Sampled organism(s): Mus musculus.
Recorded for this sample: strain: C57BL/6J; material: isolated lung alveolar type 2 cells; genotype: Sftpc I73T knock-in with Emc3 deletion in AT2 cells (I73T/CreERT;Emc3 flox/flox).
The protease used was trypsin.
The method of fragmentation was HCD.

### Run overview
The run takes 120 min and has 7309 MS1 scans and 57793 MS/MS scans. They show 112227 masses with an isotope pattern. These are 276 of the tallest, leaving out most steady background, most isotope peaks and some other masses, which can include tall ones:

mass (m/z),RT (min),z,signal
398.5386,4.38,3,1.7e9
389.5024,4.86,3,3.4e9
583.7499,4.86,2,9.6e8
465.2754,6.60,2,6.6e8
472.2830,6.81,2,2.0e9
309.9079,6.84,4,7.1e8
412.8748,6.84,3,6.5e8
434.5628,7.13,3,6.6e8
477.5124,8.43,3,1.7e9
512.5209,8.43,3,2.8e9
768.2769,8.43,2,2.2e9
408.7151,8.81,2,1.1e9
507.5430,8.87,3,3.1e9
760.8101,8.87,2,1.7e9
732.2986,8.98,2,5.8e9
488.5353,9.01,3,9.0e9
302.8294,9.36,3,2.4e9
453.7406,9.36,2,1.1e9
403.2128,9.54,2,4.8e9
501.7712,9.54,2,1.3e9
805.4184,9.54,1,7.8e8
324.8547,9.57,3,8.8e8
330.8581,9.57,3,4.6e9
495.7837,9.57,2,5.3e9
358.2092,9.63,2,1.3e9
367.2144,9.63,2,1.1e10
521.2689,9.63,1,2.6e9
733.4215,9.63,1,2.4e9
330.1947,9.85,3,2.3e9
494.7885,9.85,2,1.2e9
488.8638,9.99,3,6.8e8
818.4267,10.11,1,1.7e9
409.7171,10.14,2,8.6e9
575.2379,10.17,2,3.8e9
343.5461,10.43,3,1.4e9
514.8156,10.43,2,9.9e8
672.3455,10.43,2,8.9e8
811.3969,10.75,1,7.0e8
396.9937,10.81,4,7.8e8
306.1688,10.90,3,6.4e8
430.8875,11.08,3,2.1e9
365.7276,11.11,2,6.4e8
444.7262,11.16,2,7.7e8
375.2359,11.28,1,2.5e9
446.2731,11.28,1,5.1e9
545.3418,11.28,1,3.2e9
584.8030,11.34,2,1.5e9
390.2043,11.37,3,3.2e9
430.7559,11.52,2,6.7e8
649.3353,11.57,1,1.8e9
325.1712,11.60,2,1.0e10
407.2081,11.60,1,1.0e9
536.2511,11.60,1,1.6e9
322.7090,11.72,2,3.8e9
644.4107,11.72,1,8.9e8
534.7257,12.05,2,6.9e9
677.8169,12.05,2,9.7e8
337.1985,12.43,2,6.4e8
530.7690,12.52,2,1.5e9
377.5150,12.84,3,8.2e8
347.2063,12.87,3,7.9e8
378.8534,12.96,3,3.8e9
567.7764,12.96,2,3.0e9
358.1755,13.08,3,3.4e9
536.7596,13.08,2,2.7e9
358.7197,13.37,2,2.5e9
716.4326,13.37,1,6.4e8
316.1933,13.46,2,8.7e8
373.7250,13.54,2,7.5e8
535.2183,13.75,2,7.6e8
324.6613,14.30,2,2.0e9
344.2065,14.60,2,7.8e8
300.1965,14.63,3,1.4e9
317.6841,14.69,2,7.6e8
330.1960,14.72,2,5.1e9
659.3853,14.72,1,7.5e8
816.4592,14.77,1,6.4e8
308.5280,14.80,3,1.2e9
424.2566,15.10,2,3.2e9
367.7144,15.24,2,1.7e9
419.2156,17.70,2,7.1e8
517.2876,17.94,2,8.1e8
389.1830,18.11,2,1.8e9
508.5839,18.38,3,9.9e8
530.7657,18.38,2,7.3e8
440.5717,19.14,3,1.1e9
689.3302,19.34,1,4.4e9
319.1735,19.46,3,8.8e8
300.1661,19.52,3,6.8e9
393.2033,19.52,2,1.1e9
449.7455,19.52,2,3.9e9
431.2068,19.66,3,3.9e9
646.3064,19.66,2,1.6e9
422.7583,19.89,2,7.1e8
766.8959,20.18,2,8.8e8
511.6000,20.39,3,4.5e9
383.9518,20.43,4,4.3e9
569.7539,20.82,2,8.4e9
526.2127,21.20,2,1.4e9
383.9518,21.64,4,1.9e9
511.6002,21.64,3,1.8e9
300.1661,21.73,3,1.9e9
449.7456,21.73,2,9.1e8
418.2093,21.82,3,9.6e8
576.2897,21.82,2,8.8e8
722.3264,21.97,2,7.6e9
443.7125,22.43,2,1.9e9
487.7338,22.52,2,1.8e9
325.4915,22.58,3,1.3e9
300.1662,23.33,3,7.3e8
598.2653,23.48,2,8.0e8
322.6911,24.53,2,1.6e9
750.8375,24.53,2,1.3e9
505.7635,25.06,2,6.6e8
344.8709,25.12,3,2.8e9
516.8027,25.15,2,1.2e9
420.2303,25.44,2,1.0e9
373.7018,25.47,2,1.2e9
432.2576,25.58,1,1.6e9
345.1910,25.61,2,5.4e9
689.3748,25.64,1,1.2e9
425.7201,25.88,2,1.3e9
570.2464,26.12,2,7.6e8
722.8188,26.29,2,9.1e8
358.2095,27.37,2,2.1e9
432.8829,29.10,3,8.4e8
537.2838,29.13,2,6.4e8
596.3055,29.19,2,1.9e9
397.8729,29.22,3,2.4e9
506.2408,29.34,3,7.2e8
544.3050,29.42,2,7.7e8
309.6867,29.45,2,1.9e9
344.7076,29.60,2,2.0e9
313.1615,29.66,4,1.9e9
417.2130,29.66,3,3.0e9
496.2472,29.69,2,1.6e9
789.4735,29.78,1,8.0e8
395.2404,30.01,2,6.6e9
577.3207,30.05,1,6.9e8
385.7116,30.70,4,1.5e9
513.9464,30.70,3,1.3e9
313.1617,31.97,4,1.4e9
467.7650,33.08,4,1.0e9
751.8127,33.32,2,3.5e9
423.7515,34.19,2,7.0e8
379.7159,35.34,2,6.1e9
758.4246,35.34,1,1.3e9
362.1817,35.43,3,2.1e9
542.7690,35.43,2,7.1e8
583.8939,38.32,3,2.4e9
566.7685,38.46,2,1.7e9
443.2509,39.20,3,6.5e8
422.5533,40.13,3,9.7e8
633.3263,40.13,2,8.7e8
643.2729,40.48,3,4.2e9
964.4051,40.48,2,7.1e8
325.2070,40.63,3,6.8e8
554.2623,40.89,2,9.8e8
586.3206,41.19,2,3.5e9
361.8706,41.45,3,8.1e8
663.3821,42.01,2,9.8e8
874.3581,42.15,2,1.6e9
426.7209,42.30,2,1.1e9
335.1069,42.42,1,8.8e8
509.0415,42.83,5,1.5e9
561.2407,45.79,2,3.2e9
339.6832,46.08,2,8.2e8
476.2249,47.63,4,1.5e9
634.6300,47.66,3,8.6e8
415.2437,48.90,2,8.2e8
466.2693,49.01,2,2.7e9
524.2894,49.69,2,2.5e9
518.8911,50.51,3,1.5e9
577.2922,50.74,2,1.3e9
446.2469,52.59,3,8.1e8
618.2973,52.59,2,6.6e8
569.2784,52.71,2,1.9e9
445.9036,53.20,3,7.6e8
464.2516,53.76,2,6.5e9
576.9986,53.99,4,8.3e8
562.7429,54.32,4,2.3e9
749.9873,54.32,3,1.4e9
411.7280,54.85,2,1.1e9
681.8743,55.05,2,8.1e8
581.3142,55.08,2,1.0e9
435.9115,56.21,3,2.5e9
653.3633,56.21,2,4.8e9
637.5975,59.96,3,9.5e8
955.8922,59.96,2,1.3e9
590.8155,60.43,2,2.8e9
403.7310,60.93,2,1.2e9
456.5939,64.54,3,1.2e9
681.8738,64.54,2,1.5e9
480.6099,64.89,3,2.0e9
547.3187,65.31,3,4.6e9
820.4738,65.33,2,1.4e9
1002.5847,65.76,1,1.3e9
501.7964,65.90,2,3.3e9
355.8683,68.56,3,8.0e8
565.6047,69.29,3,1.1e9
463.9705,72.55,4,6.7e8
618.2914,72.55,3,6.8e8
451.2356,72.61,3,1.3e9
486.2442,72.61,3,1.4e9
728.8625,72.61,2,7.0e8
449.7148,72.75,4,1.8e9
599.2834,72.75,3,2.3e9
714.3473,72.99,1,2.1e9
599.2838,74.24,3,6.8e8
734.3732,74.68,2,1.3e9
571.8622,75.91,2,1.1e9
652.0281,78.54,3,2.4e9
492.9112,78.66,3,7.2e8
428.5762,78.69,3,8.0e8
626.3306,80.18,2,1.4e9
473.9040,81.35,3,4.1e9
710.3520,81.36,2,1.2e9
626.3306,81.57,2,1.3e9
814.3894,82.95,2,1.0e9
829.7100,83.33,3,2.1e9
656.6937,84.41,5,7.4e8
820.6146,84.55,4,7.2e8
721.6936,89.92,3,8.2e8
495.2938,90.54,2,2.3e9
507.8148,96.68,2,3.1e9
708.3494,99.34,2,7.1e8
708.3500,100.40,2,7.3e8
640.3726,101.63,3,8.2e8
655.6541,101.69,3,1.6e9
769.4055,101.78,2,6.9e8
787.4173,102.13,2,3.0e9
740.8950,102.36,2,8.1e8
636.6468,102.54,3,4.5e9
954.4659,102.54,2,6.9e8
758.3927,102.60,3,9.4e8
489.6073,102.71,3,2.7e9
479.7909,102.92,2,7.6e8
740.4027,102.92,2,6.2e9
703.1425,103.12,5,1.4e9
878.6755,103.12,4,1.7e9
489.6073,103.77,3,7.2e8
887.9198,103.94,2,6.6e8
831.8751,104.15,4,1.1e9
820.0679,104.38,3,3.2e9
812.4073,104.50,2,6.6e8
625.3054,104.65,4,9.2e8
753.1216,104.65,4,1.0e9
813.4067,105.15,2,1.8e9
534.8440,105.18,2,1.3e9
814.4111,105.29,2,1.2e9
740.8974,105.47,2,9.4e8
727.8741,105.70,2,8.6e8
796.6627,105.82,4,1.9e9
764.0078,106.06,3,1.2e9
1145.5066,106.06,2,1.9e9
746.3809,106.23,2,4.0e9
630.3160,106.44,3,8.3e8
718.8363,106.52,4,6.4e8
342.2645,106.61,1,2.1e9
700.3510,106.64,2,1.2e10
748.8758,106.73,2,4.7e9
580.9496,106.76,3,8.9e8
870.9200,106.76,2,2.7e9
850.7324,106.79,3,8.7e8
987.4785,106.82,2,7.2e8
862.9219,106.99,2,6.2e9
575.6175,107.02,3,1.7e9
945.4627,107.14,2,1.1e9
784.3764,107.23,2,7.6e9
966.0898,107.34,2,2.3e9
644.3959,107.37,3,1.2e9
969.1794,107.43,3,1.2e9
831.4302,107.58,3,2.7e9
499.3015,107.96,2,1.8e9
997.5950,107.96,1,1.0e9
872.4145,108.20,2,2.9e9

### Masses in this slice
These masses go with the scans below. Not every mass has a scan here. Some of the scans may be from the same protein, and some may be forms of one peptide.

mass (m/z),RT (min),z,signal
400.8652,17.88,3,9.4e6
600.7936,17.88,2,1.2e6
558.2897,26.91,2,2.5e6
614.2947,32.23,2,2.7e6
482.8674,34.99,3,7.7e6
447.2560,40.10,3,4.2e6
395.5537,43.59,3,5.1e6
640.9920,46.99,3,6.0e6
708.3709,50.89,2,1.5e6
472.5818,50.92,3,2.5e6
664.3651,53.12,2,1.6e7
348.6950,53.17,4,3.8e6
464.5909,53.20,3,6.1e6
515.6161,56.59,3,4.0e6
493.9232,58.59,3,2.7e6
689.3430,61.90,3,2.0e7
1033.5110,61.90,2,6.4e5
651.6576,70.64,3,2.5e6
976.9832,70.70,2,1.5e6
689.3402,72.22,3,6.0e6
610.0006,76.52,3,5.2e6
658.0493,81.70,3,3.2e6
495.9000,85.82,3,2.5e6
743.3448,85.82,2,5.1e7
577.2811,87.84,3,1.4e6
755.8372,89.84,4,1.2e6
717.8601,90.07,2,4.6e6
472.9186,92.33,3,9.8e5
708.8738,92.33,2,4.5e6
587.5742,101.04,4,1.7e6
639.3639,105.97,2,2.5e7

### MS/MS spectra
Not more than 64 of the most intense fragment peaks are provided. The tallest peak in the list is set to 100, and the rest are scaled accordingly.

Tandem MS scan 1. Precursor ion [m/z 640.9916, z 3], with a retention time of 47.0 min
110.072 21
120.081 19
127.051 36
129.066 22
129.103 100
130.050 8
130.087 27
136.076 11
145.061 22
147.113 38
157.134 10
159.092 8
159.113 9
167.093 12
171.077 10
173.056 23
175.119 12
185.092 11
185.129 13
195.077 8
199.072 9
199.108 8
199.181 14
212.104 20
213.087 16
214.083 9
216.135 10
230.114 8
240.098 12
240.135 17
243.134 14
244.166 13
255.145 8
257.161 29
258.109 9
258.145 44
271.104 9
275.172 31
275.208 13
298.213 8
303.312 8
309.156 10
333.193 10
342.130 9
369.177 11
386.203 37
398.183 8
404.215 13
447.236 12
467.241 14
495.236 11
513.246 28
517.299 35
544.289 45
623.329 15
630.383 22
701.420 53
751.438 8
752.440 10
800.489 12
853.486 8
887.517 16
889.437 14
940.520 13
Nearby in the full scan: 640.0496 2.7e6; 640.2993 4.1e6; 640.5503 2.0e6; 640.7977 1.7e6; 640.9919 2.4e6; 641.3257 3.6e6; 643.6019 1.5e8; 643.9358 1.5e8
Interpreted peaks:
147.113,y1
275.172,y2
404.215,y3
517.299,y4
630.383,y5
701.420,y6
800.489,y7
887.517,y8
173.056,b2
129.103,y1-H2O
130.087,y1-NH3
257.161,y2-H2O
258.145,y2-NH3
386.203,y3-H2O
145.061,a2
298.213,int ALL
Interpretation: GDSGSGSKTEQSVALLEQK
How sure: very strong, 99%

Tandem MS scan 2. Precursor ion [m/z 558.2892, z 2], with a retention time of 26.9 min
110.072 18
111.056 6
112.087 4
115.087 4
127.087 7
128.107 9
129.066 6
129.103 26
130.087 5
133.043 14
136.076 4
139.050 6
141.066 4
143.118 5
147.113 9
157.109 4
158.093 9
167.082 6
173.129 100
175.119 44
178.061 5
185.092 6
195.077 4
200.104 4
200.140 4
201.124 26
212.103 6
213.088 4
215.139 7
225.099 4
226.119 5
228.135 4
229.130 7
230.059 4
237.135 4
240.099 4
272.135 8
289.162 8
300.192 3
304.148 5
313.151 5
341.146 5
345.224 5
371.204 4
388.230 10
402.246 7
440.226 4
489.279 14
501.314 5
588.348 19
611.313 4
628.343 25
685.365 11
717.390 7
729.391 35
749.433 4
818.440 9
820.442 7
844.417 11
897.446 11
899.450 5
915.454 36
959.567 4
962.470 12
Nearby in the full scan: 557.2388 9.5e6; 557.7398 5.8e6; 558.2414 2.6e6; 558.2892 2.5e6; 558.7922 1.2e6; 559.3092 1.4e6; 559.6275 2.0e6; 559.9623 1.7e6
Interpreted peaks:
175.119,y1
402.246,y3
628.343,y5
729.391,y6
844.417,y7
915.454,y8
201.124,b2
157.109,y1-H2O
158.093,y1-NH3
611.313,y5-NH3
897.446,y8-H2O
173.129,a2
200.140,int NL-CO
228.135,int NL
341.146,int PEN
112.087,imm R-NH3
Interpretation: TVADTPENLR
How sure: very strong, 98%

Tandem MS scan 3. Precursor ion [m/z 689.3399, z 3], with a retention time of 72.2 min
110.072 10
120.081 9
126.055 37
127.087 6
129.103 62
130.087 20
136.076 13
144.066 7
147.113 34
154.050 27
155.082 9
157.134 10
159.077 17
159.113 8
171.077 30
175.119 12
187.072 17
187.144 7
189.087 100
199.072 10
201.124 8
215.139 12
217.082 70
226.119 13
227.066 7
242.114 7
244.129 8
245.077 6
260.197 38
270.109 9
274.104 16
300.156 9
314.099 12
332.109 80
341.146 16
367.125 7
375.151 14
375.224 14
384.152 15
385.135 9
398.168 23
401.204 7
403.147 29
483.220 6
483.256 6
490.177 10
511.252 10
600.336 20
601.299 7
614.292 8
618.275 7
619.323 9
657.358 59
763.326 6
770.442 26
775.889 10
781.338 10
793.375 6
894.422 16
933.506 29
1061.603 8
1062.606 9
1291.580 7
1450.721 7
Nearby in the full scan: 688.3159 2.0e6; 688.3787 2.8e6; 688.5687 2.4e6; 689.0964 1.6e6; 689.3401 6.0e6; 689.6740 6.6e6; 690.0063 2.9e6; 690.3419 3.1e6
Interpreted peaks:
147.113,y1
260.197,y2
375.224,y3
600.336,y5
657.358,y6
770.442,y7
933.506,y8
1061.603,y9
775.889,y14++
217.082,b2
332.109,b3
403.147,b4
129.103,y1-H2O
130.087,y1-NH3
199.072,b2-H2O
314.099,b3-H2O
385.135,b4-H2O
189.087,a2
375.151,a4
127.087,int GP-CO
155.082,int GP
159.077,int TG
187.072,int DA
187.144,int IT-CO
215.139,int IT
226.119,int PQ
227.066,int ED-H2O
244.129,int DK
245.077,int ED
274.104,int TGD
300.156,int DAI
341.146,int PQD
398.168,int GPQD
401.204,int DAIT
136.076,imm Y
1062.606,y9 13C
Interpretation: SEDAITGDTDKYLGPQDLK
How sure: very strong, 99%

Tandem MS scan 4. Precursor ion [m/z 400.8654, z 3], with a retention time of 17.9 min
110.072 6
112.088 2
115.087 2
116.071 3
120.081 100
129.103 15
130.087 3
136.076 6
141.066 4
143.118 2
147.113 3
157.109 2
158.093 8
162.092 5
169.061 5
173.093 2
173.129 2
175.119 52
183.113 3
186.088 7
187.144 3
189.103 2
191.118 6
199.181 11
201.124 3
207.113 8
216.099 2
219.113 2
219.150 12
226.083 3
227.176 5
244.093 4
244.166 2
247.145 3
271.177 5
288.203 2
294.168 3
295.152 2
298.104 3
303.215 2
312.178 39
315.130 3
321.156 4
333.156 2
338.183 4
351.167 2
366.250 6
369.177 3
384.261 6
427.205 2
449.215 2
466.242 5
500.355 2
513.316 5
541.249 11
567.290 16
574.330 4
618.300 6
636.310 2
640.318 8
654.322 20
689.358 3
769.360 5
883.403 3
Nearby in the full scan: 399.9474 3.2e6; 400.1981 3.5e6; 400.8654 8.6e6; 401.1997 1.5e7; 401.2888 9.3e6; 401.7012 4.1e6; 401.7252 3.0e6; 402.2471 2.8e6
Interpreted peaks:
175.119,y1
312.178,y2
427.205,y3
541.249,y4
640.318,y5
769.360,y6
883.403,y7
247.145,b2
157.109,y1-H2O
158.093,y1-NH3
294.168,y2-H2O
295.152,y2-NH3
219.150,a2
186.088,int AN
191.118,int FA-CO
216.099,int NE-CO
219.113,int FA
226.083,int NE-H2O
244.093,int NE
315.130,int ANE
333.156,int FAN
110.072,imm H
112.088,imm R-NH3
120.081,imm F
Interpretation: VFANEVNDHR
How sure: very strong, 99%

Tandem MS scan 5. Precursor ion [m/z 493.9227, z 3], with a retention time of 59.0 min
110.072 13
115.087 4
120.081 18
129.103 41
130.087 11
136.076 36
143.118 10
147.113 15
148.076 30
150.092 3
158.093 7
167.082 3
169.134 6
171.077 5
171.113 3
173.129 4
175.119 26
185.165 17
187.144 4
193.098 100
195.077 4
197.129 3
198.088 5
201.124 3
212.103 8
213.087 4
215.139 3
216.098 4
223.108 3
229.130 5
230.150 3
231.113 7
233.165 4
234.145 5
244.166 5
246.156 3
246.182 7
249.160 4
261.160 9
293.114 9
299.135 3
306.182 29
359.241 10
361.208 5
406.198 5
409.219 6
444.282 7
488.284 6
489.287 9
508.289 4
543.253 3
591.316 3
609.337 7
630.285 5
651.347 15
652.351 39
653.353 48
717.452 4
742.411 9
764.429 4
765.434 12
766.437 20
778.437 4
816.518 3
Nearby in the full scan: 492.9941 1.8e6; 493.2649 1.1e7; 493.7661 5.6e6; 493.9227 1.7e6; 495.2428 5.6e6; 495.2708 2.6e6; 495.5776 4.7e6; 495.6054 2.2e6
Interpreted peaks:
175.119,y1
409.219,y3
508.289,y4
609.337,y5
543.253,b4
630.285,b5
158.093,y1-NH3
120.081,imm F
Interpretation: ERQESLQTVFSR
How sure: strong, 90%

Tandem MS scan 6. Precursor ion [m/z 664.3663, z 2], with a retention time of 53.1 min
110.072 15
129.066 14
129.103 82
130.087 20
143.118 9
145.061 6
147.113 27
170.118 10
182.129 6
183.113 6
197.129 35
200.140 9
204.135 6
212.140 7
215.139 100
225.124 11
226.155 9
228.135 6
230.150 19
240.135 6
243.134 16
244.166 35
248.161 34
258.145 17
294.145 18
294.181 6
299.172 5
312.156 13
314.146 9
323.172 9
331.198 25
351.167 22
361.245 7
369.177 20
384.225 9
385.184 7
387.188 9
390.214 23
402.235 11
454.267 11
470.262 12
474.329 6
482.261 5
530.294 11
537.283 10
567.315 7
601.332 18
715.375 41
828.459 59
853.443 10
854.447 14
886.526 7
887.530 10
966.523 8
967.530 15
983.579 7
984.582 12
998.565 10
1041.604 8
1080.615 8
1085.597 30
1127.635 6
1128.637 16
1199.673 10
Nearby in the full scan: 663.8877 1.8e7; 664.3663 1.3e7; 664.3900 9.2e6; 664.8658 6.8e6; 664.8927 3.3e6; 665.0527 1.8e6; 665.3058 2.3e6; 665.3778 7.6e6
Interpreted peaks:
147.113,y1
244.166,y2
331.198,y3
402.235,y4
530.294,y5
601.332,y6
715.375,y7
828.459,y8
998.565,y10
1085.597,y11
243.134,b2
387.188,b4
129.103,y1-H2O
130.087,y1-NH3
226.155,y2-H2O
384.225,y4-H2O
225.124,b2-H2O
312.156,b3-H2O
369.177,b4-H2O
482.261,b5-H2O
215.139,a2
145.061,int SG
200.140,int IN-CO
228.135,int IN
240.135,int ISG-H2O
258.145,int ISG
299.172,int INA
314.146,int NAQ
385.184,int NAQA
Interpretation: EISGIINAQASPK
How sure: very strong, 99%

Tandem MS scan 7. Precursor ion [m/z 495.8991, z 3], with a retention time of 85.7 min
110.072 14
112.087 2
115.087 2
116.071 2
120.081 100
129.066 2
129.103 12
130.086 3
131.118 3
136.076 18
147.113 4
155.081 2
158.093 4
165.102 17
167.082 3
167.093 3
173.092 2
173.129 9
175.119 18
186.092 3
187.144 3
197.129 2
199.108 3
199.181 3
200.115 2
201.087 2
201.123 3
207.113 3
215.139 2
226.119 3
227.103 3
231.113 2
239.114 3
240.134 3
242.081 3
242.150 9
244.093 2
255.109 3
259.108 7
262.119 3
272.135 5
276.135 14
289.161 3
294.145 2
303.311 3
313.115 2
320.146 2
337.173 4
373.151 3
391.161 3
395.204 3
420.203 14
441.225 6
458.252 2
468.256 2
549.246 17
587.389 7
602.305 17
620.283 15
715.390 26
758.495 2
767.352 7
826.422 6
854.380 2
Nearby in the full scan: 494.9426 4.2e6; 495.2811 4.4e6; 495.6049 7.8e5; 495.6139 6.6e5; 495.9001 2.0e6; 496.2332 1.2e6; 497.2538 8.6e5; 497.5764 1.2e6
Interpreted peaks:
175.119,y1
289.161,y2
420.203,y3
549.246,y4
620.283,y5
767.352,y6
854.380,y7
242.150,b2
158.093,y1-NH3
272.135,y2-NH3
173.092,int AE-CO
201.087,int AE
244.093,int NE
262.119,int FN
276.135,int QF
373.151,int FNE-H2O
391.161,int FNE
112.087,imm R-NH3
120.081,imm F
Interpretation: IQFNESFAEMNR
How sure: very strong, 99%

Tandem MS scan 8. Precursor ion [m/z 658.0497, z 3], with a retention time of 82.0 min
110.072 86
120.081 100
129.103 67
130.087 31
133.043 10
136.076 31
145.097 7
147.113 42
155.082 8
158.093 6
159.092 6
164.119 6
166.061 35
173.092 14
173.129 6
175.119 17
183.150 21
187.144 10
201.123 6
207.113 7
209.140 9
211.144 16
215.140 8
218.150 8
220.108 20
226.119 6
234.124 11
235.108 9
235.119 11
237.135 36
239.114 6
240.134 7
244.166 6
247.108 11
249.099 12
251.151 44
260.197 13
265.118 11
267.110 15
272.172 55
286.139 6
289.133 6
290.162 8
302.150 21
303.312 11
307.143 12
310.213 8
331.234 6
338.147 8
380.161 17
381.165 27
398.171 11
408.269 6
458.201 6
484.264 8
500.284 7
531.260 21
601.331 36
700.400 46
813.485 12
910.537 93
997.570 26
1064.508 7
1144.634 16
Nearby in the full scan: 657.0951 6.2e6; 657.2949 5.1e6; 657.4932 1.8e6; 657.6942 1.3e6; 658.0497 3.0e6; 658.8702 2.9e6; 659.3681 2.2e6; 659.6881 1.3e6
Interpreted peaks:
175.119,y1
272.172,y2
500.284,y4
601.331,y5
700.400,y6
813.485,y7
910.537,y8
997.570,y9
1144.634,y10
158.093,y1-NH3
286.139,int LGN(deam)
310.213,int PIV
120.081,imm F
Interpretation: KILGN(deam)KATFSPIVTVEPR picked at isotope +1
How sure: strong, 85%

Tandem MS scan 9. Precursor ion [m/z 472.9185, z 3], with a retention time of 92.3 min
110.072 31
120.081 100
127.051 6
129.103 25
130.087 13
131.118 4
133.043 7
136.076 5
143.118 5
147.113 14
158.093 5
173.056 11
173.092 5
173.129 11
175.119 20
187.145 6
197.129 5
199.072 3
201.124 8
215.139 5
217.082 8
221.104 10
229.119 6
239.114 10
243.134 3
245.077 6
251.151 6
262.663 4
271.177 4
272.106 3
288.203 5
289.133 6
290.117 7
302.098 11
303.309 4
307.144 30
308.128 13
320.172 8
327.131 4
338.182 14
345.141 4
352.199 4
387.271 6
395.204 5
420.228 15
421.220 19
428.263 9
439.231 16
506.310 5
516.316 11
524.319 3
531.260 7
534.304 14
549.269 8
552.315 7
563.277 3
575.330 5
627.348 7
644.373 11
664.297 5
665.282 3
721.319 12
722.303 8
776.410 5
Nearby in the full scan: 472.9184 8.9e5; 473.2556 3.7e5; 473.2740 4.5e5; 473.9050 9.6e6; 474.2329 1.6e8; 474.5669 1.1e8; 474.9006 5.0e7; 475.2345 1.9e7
Interpreted peaks:
175.119,y1
288.203,y2
387.271,y3
516.316,y4
644.373,y5
345.141,b3
158.093,y1-NH3
271.177,y2-NH3
627.348,y5-NH3
199.072,b2-NH3
327.131,b3-H2O
Interpretation: QSEVESIQEVLR
How sure: strong, 90%
Probably mixed in: SLHTLFGDELC(cam)K (3+, m/z 473.91): y1 147.113, b2 201.124, y2 307.144, b3 338.182, y3 420.228, b4 439.231, y4 549.269, b5 552.315, y5 664.297, y6 721.319

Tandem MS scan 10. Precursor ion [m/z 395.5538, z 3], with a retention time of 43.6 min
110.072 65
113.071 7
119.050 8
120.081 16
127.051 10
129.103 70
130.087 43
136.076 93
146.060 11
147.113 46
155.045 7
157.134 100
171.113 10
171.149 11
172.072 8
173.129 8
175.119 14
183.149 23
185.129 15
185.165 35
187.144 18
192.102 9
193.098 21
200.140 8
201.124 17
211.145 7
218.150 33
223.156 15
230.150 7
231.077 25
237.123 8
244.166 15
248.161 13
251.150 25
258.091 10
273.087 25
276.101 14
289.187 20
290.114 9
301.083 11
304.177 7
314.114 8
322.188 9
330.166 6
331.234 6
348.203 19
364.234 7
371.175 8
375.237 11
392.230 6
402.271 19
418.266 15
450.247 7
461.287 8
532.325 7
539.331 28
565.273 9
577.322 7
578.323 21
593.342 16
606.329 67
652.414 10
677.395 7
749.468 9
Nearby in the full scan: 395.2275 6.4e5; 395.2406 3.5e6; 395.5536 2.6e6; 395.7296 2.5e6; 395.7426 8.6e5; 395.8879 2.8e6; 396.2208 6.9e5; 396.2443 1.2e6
Interpreted peaks:
147.113,y1
218.150,y2
289.187,y3
402.271,y4
539.331,y5
652.414,y6
749.468,y7
375.237,y7++
172.072,b2
129.103,y1-H2O
130.087,y1-NH3
200.140,y2-H2O
201.124,y2-NH3
155.045,b2-NH3
322.188,int HIA
348.203,int PLH
364.234,int LHI
461.287,int PLHI
532.325,int PLHIA
110.072,imm H
136.076,imm Y
Interpretation: NGYTPLHIAAK
How sure: very strong, 99%

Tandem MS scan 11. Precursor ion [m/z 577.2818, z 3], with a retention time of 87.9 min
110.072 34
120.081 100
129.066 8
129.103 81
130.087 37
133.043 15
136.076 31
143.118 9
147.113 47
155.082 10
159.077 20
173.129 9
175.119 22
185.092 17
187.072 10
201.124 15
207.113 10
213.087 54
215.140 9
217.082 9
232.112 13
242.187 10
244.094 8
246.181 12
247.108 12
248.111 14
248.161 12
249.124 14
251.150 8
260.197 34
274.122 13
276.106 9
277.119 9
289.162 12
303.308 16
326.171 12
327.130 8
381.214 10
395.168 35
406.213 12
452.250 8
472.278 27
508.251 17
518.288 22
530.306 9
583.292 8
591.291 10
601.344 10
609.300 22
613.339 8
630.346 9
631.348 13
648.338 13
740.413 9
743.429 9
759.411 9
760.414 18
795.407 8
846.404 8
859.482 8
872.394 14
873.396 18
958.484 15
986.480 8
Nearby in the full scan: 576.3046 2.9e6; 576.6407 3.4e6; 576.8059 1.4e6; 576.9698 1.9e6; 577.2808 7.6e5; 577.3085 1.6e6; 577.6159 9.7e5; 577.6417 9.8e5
Interpreted peaks:
147.113,y1
246.181,y2
406.213,y3
648.338,y5
795.407,y6
187.072,b2
395.168,b4
508.251,b5
609.300,b6
129.103,y1-H2O
130.087,y1-NH3
591.291,b6-H2O
159.077,a2
327.130,int PDN
110.072,imm H
120.081,imm F
133.043,imm C(cam)
Interpretation: DAAHITPDNFELC(cam)VK
How sure: very strong, 99%

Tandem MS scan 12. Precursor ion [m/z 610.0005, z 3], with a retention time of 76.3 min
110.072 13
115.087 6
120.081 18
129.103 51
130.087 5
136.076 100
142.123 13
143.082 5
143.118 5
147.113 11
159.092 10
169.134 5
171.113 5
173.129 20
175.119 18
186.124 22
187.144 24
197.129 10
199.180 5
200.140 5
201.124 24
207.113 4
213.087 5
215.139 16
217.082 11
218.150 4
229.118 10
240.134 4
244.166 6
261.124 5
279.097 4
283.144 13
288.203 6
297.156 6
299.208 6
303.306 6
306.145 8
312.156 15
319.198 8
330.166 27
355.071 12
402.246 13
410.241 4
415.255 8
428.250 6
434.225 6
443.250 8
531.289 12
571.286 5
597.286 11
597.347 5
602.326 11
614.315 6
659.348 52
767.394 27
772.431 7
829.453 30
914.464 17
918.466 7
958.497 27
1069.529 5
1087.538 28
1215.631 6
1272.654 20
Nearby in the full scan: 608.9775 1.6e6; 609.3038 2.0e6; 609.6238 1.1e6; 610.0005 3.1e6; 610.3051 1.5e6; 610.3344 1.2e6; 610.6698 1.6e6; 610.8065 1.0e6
Interpreted peaks:
175.119,y1
288.203,y2
402.246,y3
531.289,y4
602.326,y5
659.348,y6
772.431,y7
829.453,y8
958.497,y9
1087.538,y10
1215.631,y11
1272.654,y12
215.139,b2
330.166,b3
443.250,b4
1069.529,y10-H2O
197.129,b2-H2O
312.156,b3-H2O
187.144,a2
415.255,a4
299.208,int IGK
428.250,int IGKE
Interpretation: ITDIIGKEEGLGAENLR
How sure: very strong, 99%
Probably mixed in: AAYFGIYDTAK (2+, m/z 610.31): b2 143.082, y1 147.113, y2 218.150, b3 306.145, y3 319.198, y4 434.225, y5 597.286, y7 767.394, y8 914.464

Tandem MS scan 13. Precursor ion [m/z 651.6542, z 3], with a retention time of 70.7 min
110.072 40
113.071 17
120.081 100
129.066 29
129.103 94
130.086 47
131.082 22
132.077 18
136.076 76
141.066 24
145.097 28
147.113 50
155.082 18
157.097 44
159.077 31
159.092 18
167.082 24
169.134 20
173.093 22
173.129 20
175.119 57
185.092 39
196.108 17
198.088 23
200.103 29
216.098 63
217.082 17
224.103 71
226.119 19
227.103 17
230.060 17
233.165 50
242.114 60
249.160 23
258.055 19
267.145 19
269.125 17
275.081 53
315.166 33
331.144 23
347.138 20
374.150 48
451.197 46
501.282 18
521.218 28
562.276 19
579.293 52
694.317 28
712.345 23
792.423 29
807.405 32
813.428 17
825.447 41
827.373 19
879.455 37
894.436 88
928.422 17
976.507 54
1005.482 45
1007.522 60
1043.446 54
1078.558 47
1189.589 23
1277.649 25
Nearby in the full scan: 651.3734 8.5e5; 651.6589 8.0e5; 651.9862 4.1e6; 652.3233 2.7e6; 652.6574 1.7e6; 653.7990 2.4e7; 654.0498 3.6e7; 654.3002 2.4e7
Interpreted peaks:
175.119,y1
792.423,y8
879.455,y9
976.507,y10
275.081,b2
374.150,b3
521.218,b4
258.055,b2-NH3
120.081,imm F
Interpretation: C(cam)NVFLQQSPSGSSATTLR
How sure: strong, 90%

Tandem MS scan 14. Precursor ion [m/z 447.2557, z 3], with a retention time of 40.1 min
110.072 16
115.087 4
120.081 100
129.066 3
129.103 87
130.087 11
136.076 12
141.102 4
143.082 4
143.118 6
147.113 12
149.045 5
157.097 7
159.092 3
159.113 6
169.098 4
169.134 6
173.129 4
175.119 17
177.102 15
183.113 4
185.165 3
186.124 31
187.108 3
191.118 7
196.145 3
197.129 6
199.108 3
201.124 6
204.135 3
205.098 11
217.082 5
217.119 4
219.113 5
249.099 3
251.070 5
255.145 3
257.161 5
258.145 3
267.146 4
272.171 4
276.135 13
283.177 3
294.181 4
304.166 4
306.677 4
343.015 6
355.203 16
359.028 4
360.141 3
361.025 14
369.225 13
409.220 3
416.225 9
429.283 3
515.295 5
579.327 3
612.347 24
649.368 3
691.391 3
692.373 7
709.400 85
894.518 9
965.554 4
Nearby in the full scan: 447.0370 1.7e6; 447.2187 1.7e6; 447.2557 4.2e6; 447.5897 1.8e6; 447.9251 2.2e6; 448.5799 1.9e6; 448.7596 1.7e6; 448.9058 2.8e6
Interpreted peaks:
175.119,y1
272.171,y2
416.225,y4
515.295,y5
612.347,y6
306.677,y6++
709.400,y7
355.203,y7++
894.518,y9
965.554,y10
157.097,b2
304.166,b3
255.145,y2-NH3
691.391,y7-H2O
692.373,y7-NH3
129.103,a2
115.087,int AA-CO
129.066,int AG
143.082,int AA
159.113,int VS-CO
169.098,int VS-H2O
169.134,int PV-CO
177.102,int GF-CO
186.124,int GK
187.108,int VS
191.118,int FA-CO
197.129,int PV
205.098,int GF
219.113,int FA
257.161,int AGK
276.135,int GFA
283.177,int GKP
294.181,int PPV
120.081,imm F
Interpretation: VGFAAGKPPVSGPR
How sure: very strong, 99%

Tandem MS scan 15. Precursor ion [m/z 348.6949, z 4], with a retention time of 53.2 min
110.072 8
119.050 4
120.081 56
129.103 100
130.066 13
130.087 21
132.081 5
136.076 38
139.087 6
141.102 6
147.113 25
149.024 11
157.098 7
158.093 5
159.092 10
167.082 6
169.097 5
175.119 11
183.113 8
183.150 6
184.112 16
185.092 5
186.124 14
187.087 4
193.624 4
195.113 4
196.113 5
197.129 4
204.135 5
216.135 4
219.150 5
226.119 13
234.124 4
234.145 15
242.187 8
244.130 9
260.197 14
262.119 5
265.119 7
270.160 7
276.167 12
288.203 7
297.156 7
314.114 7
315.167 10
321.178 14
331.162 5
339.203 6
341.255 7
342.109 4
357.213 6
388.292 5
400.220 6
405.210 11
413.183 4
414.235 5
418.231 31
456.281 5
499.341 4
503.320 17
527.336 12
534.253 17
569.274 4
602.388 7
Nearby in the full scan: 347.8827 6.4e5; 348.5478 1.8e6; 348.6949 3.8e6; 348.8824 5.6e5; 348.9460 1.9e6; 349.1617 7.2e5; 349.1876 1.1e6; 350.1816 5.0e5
Interpreted peaks:
147.113,y1
260.197,y2
388.292,y3
503.320,y4
602.388,y5
186.124,b2
315.167,b3
414.235,b4
129.103,y1-H2O
130.087,y1-NH3
242.187,y2-H2O
169.097,b2-NH3
297.156,b3-H2O
339.203,int KEV-H2O
357.213,int KEV
456.281,int VDKL
120.081,imm F
Interpretation: GKEVDNFVDKLK
How sure: very strong, 99%

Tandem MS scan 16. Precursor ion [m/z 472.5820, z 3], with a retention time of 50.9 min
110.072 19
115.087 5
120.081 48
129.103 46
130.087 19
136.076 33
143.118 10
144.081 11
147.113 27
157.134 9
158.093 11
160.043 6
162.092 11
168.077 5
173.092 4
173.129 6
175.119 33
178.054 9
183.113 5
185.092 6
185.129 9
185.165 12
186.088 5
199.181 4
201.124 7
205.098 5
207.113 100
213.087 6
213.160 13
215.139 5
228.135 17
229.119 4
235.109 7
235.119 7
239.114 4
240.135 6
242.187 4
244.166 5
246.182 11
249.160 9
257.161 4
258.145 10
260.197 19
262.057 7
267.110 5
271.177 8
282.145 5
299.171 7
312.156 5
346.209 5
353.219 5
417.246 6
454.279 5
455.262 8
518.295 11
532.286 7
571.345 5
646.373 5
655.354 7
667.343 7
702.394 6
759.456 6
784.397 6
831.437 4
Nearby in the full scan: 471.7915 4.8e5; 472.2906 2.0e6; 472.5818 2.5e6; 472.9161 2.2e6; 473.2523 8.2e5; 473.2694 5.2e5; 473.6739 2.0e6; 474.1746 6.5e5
Interpreted peaks:
147.113,y1
346.209,y3
417.246,y4
518.295,y5
655.354,y6
784.397,y7
235.109,b2
129.103,y1-H2O
130.087,y1-NH3
257.161,y2-H2O
258.145,y2-NH3
207.113,a2
299.171,int QGL
110.072,imm H
120.081,imm F
Interpretation: SFQGLVEHTAAQK
How sure: very strong, 99%

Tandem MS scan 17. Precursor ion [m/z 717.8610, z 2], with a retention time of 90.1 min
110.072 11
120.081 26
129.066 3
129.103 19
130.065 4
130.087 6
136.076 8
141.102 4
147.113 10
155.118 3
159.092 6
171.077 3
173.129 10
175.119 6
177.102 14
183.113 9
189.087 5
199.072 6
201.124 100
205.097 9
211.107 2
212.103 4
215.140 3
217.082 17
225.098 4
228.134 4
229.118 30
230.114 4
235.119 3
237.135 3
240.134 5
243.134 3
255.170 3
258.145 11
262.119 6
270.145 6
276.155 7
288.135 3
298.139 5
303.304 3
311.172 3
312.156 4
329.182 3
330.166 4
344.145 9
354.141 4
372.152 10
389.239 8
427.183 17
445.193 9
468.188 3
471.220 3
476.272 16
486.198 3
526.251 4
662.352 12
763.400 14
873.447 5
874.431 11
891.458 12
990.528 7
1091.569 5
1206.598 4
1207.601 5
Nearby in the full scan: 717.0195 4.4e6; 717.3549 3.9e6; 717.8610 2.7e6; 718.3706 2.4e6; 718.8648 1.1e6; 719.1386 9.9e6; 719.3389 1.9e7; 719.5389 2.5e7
Interpreted peaks:
147.113,y1
276.155,y2
389.239,y3
476.272,y4
662.352,y5
763.400,y6
891.458,y7
990.528,y8
1091.569,y9
1206.598,y10
229.118,b2
344.145,b3
445.193,b4
129.103,y1-H2O
130.087,y1-NH3
258.145,y2-H2O
873.447,y7-H2O
874.431,y7-NH3
211.107,b2-H2O
427.183,b4-H2O
526.251,b5-H2O
201.124,a2
189.087,int DT-CO
199.072,int DT-H2O
212.103,int QT-H2O
215.140,int LE-CO
217.082,int DT
228.134,int VQ
230.114,int QT
243.134,int LE
288.135,int TW
311.172,int TVQ-H2O
312.156,int LDT-H2O
329.182,int TVQ
330.166,int LDT
159.092,imm W
1207.601,y10 13C
Interpretation: DLDTVQTWSLEK
How sure: very strong, 99%

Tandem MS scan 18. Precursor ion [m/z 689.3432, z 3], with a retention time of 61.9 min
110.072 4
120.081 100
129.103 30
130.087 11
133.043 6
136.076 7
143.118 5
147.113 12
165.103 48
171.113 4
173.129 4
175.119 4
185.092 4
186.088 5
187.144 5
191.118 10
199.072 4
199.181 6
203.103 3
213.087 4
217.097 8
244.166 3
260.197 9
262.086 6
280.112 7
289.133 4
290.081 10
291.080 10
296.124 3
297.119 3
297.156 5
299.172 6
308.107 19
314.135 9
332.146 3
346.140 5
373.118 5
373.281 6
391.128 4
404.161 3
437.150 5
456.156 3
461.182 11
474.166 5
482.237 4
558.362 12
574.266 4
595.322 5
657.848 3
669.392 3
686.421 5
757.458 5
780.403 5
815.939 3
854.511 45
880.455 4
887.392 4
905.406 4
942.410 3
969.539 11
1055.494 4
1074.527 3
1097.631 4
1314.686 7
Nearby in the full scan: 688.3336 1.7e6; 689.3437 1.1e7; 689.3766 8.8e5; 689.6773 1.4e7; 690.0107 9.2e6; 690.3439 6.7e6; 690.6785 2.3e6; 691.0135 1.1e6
Interpreted peaks:
147.113,y1
260.197,y2
373.281,y3
187.144,y3++
558.362,y5
686.421,y6
757.458,y7
854.511,y8
969.539,y9
1097.631,y10
1314.686,y12
657.848,y12++
308.107,b2
437.150,b3
129.103,y1-H2O
130.087,y1-NH3
669.392,y6-NH3
280.112,a2
143.118,int IG-CO
171.113,int IG
185.092,int DP-CO
186.088,int QG
203.103,int TT
213.087,int DP
262.086,int C(cam)E-CO
289.133,int C(cam)K
290.081,int C(cam)E
297.156,int PAQ
299.172,int GQL
314.135,int ETT-H2O
332.146,int ETT
373.118,int C(cam)ET-H2O
391.128,int C(cam)ET
404.161,int C(cam)KD
461.182,int GC(cam)KD
482.237,int PAQGQ
595.322,int PAQGQL
120.081,imm F
133.043,imm C(cam)
Interpretation: FC(cam)ETTIGC(cam)KDPAQGQLLK
How sure: very strong, 99%

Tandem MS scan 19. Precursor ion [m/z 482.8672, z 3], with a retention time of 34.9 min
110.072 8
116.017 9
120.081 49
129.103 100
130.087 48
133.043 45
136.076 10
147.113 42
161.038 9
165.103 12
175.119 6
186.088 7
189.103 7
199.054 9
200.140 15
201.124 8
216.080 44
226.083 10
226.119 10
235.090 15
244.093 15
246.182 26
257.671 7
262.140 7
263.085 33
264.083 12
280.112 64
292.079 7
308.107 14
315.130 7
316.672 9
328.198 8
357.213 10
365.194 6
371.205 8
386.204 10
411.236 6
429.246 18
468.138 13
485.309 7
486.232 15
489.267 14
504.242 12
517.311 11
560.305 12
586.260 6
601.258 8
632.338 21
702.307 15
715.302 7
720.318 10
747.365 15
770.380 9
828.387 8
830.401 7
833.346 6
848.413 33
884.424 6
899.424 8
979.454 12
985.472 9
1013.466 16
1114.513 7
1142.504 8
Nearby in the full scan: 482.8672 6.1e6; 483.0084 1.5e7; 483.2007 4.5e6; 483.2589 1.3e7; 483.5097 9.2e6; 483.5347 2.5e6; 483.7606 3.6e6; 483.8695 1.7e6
Interpreted peaks:
147.113,y1
262.140,y2
517.311,y4
632.338,y5
316.672,y5++
747.365,y6
848.413,y7
979.454,y8
308.107,b2
468.138,b3
129.103,y1-H2O
130.087,y1-NH3
830.401,y7-H2O
133.043,a1
280.112,a2
371.205,int DRV
486.232,int DDRV
120.081,imm F
Interpretation: C(cam)FC(cam)MTDDRVDK
How sure: very strong, 99%
Probably mixed in: AKQTLENERGELANEVK (4+, m/z 483.01): b2 200.140, y2 246.182, b3 328.198, b4 429.246, y4 489.267, y5 560.305

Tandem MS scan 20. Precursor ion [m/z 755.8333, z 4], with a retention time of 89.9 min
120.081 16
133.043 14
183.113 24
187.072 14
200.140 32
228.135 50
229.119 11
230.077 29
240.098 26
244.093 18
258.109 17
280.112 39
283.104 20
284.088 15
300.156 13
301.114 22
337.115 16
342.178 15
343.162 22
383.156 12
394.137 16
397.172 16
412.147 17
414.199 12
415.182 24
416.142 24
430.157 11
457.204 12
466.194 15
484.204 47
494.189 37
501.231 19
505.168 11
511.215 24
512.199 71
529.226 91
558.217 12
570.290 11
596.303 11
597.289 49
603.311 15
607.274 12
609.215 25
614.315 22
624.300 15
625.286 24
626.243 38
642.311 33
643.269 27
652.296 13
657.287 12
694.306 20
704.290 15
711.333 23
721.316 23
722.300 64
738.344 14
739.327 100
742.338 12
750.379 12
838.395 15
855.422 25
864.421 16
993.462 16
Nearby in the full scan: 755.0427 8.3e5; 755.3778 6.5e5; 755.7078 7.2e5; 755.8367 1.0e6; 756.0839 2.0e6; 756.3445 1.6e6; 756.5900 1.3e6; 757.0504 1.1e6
Interpreted peaks:
603.311,y5
750.379,y6
864.421,y7
993.462,y8
133.043,a1
280.112,a2
120.081,imm F
Interpretation: C(cam)FC(cam)MTDDRVDKTLEQQENFEEVAR
How sure: weak, 60%

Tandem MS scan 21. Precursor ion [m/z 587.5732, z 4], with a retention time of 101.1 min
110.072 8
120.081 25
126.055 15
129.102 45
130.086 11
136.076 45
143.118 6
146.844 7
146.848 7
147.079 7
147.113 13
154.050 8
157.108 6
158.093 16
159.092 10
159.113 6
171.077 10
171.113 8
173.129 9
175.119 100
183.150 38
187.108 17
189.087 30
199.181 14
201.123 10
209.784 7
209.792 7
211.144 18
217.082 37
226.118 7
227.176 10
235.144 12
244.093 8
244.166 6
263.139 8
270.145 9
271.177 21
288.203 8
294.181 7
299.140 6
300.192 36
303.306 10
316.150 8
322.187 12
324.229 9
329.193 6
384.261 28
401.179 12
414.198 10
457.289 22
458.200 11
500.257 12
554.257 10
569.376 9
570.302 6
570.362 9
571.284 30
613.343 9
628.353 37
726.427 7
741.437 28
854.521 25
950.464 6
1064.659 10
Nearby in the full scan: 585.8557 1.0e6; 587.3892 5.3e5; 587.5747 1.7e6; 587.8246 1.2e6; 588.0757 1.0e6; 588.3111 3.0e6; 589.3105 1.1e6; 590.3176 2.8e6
Interpreted peaks:
147.113,y1
457.289,y4
628.353,y6
741.437,y7
854.521,y8
1064.659,y10
217.082,b2
316.150,b3
129.102,y1-H2O
130.086,y1-NH3
189.087,a2
324.229,int PIL
136.076,imm Y
Interpretation: SEVYYDKSPLTPILLGNPGRK
How sure: strong, 90%

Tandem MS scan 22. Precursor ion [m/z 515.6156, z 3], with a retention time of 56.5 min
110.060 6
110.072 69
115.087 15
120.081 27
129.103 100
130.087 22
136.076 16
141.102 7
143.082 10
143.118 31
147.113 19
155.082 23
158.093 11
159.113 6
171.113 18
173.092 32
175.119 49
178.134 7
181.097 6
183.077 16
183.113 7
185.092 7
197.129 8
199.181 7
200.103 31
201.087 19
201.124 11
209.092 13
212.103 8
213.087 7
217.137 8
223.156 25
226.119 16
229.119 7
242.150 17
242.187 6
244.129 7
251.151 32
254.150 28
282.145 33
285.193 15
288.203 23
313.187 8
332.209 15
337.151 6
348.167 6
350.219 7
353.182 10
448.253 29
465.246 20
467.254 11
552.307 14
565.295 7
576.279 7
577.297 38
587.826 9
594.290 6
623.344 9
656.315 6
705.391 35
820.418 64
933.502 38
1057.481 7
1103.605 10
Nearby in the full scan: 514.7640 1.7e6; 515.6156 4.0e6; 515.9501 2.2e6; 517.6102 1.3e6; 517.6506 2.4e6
Interpreted peaks:
175.119,y1
448.253,y4
577.297,y5
705.391,y6
820.418,y7
933.502,y8
467.254,y8++
1103.605,y10
552.307,y10++
587.826,y11++
623.344,y12++
201.087,b2
158.093,y1-NH3
183.077,b2-H2O
282.145,b3-H2O
353.182,b4-H2O
173.092,a2
200.103,int AAG
242.150,int AVA
313.187,int AVAA
Interpretation: EAVAAGLLDKETATR
How sure: very strong, 99%

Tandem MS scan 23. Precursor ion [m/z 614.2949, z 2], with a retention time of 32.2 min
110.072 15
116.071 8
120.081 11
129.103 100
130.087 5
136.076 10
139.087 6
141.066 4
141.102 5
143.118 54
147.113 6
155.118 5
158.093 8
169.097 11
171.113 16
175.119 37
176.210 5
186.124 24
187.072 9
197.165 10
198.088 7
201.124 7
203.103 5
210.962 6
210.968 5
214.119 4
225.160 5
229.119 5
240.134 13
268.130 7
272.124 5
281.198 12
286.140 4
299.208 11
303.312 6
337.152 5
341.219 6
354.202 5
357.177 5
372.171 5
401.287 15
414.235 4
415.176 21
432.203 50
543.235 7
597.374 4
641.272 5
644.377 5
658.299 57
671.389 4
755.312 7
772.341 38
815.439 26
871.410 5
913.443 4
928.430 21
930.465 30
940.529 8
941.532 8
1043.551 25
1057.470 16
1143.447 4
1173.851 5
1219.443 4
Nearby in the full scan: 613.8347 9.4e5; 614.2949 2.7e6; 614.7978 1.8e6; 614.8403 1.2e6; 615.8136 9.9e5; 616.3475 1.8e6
Interpreted peaks:
175.119,y1
432.203,y3
658.299,y5
772.341,y6
871.410,y7
928.430,y8
1057.470,y9
171.113,b2
357.177,b4
158.093,y1-NH3
415.176,y3-NH3
543.235,y4-H2O
641.272,y5-NH3
755.312,y6-NH3
143.118,a2
187.072,int EG
214.119,int VN
268.130,int EGV-H2O
286.140,int EGV
Interpretation: GIEGVNPEPC(cam)R
How sure: very strong, 99%
Probably mixed in: GKLDGNQDLIR (2+, m/z 614.84): b2 186.124, b3 299.208, y3 401.287, b4 414.235, y5 644.377, y7 815.439, y8 930.465, y9 1043.551

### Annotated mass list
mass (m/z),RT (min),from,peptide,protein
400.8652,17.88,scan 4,VFANEVNDHR,Macf1
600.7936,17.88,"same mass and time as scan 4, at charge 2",VFANEVNDHR,Macf1
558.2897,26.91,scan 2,TVADTPENLR,Nebl
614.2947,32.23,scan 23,GIEGVNPEPC(cam)R,Macf1
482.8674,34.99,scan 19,C(cam)FC(cam)MTDDRVDK,Ank3
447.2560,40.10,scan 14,VGFAAGKPPVSGPR,Macf1
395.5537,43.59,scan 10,NGYTPLHIAAK,Ank3 (or a close relative)
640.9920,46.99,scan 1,GDSGSGSKTEQSVALLEQK,Macf1
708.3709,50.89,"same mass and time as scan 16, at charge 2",SFQGLVEHTAAQK,Macf1
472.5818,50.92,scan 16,SFQGLVEHTAAQK,Macf1
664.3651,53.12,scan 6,EISGIINAQASPK,Hsd11b1
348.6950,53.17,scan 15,GKEVDNFVDKLK,Arcn1
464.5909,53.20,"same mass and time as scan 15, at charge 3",GKEVDNFVDKLK,Arcn1
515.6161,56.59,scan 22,EAVAAGLLDKETATR,Macf1
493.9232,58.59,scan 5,ERQESLQTVFSR,Macf1
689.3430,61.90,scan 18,FC(cam)ETTIGC(cam)KDPAQGQLLK,Gpd1
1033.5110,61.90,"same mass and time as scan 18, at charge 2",FC(cam)ETTIGC(cam)KDPAQGQLLK,Gpd1
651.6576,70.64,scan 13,C(cam)NVFLQQSPSGSSATTLR,Macf1
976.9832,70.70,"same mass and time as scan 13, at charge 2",C(cam)NVFLQQSPSGSSATTLR,Macf1
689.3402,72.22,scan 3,SEDAITGDTDKYLGPQDLK,Ank3
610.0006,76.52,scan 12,ITDIIGKEEGLGAENLR,Acaca
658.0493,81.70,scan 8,KILGN(deam)KATFSPIVTVEPR picked at isotope +1,Ank3
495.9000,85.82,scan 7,IQFNESFAEMNR,Cox4i1
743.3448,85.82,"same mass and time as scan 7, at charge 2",IQFNESFAEMNR,Cox4i1
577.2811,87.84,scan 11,DAAHITPDNFELC(cam)VK,Gbf1
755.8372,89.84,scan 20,C(cam)FC(cam)MTDDRVDKTLEQQENFEEVAR (uncertain),"Ank3, if the peptide is right"
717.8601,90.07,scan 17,DLDTVQTWSLEK,Macf1
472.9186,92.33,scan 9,QSEVESIQEVLR,Macf1
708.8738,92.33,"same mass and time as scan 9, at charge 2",QSEVESIQEVLR,Macf1
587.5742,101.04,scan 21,SEVYYDKSPLTPILLGNPGRK,Hsd11b1
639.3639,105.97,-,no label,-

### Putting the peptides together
- Scans 1, 4, 5, 9, 13, 14, 16, 17, 22 and 23: 10 peptides of Microtubule-actin cross-linking factor 1, isoforms 1/2/3/4 (Macf1, Q9QXZ0). These scans cover residues 966-977, 1115-1132, 1267-1278, 1945-1958, 2376-2390, 3307-3317, 3541-3553, 4417-4428, 6360-6378 and 6443-6452 of its 7354 residues.
- Scans 3, 8, 10 and 19: 4 peptides of Ankyrin-3 (Ank3, G5E8K5). These scans cover residues 613-623, 873-891, 1192-1209 and 1331-1341 of its 1961 residues. 1 of the peptides could also come from a close relative. Scan 20 may belong here too.
- Scans 6 and 21: 2 peptides of 11-beta-hydroxysteroid dehydrogenase 1 (Hsd11b1, P50172). These scans cover residues 226-238 and 254-274 of its 292 residues.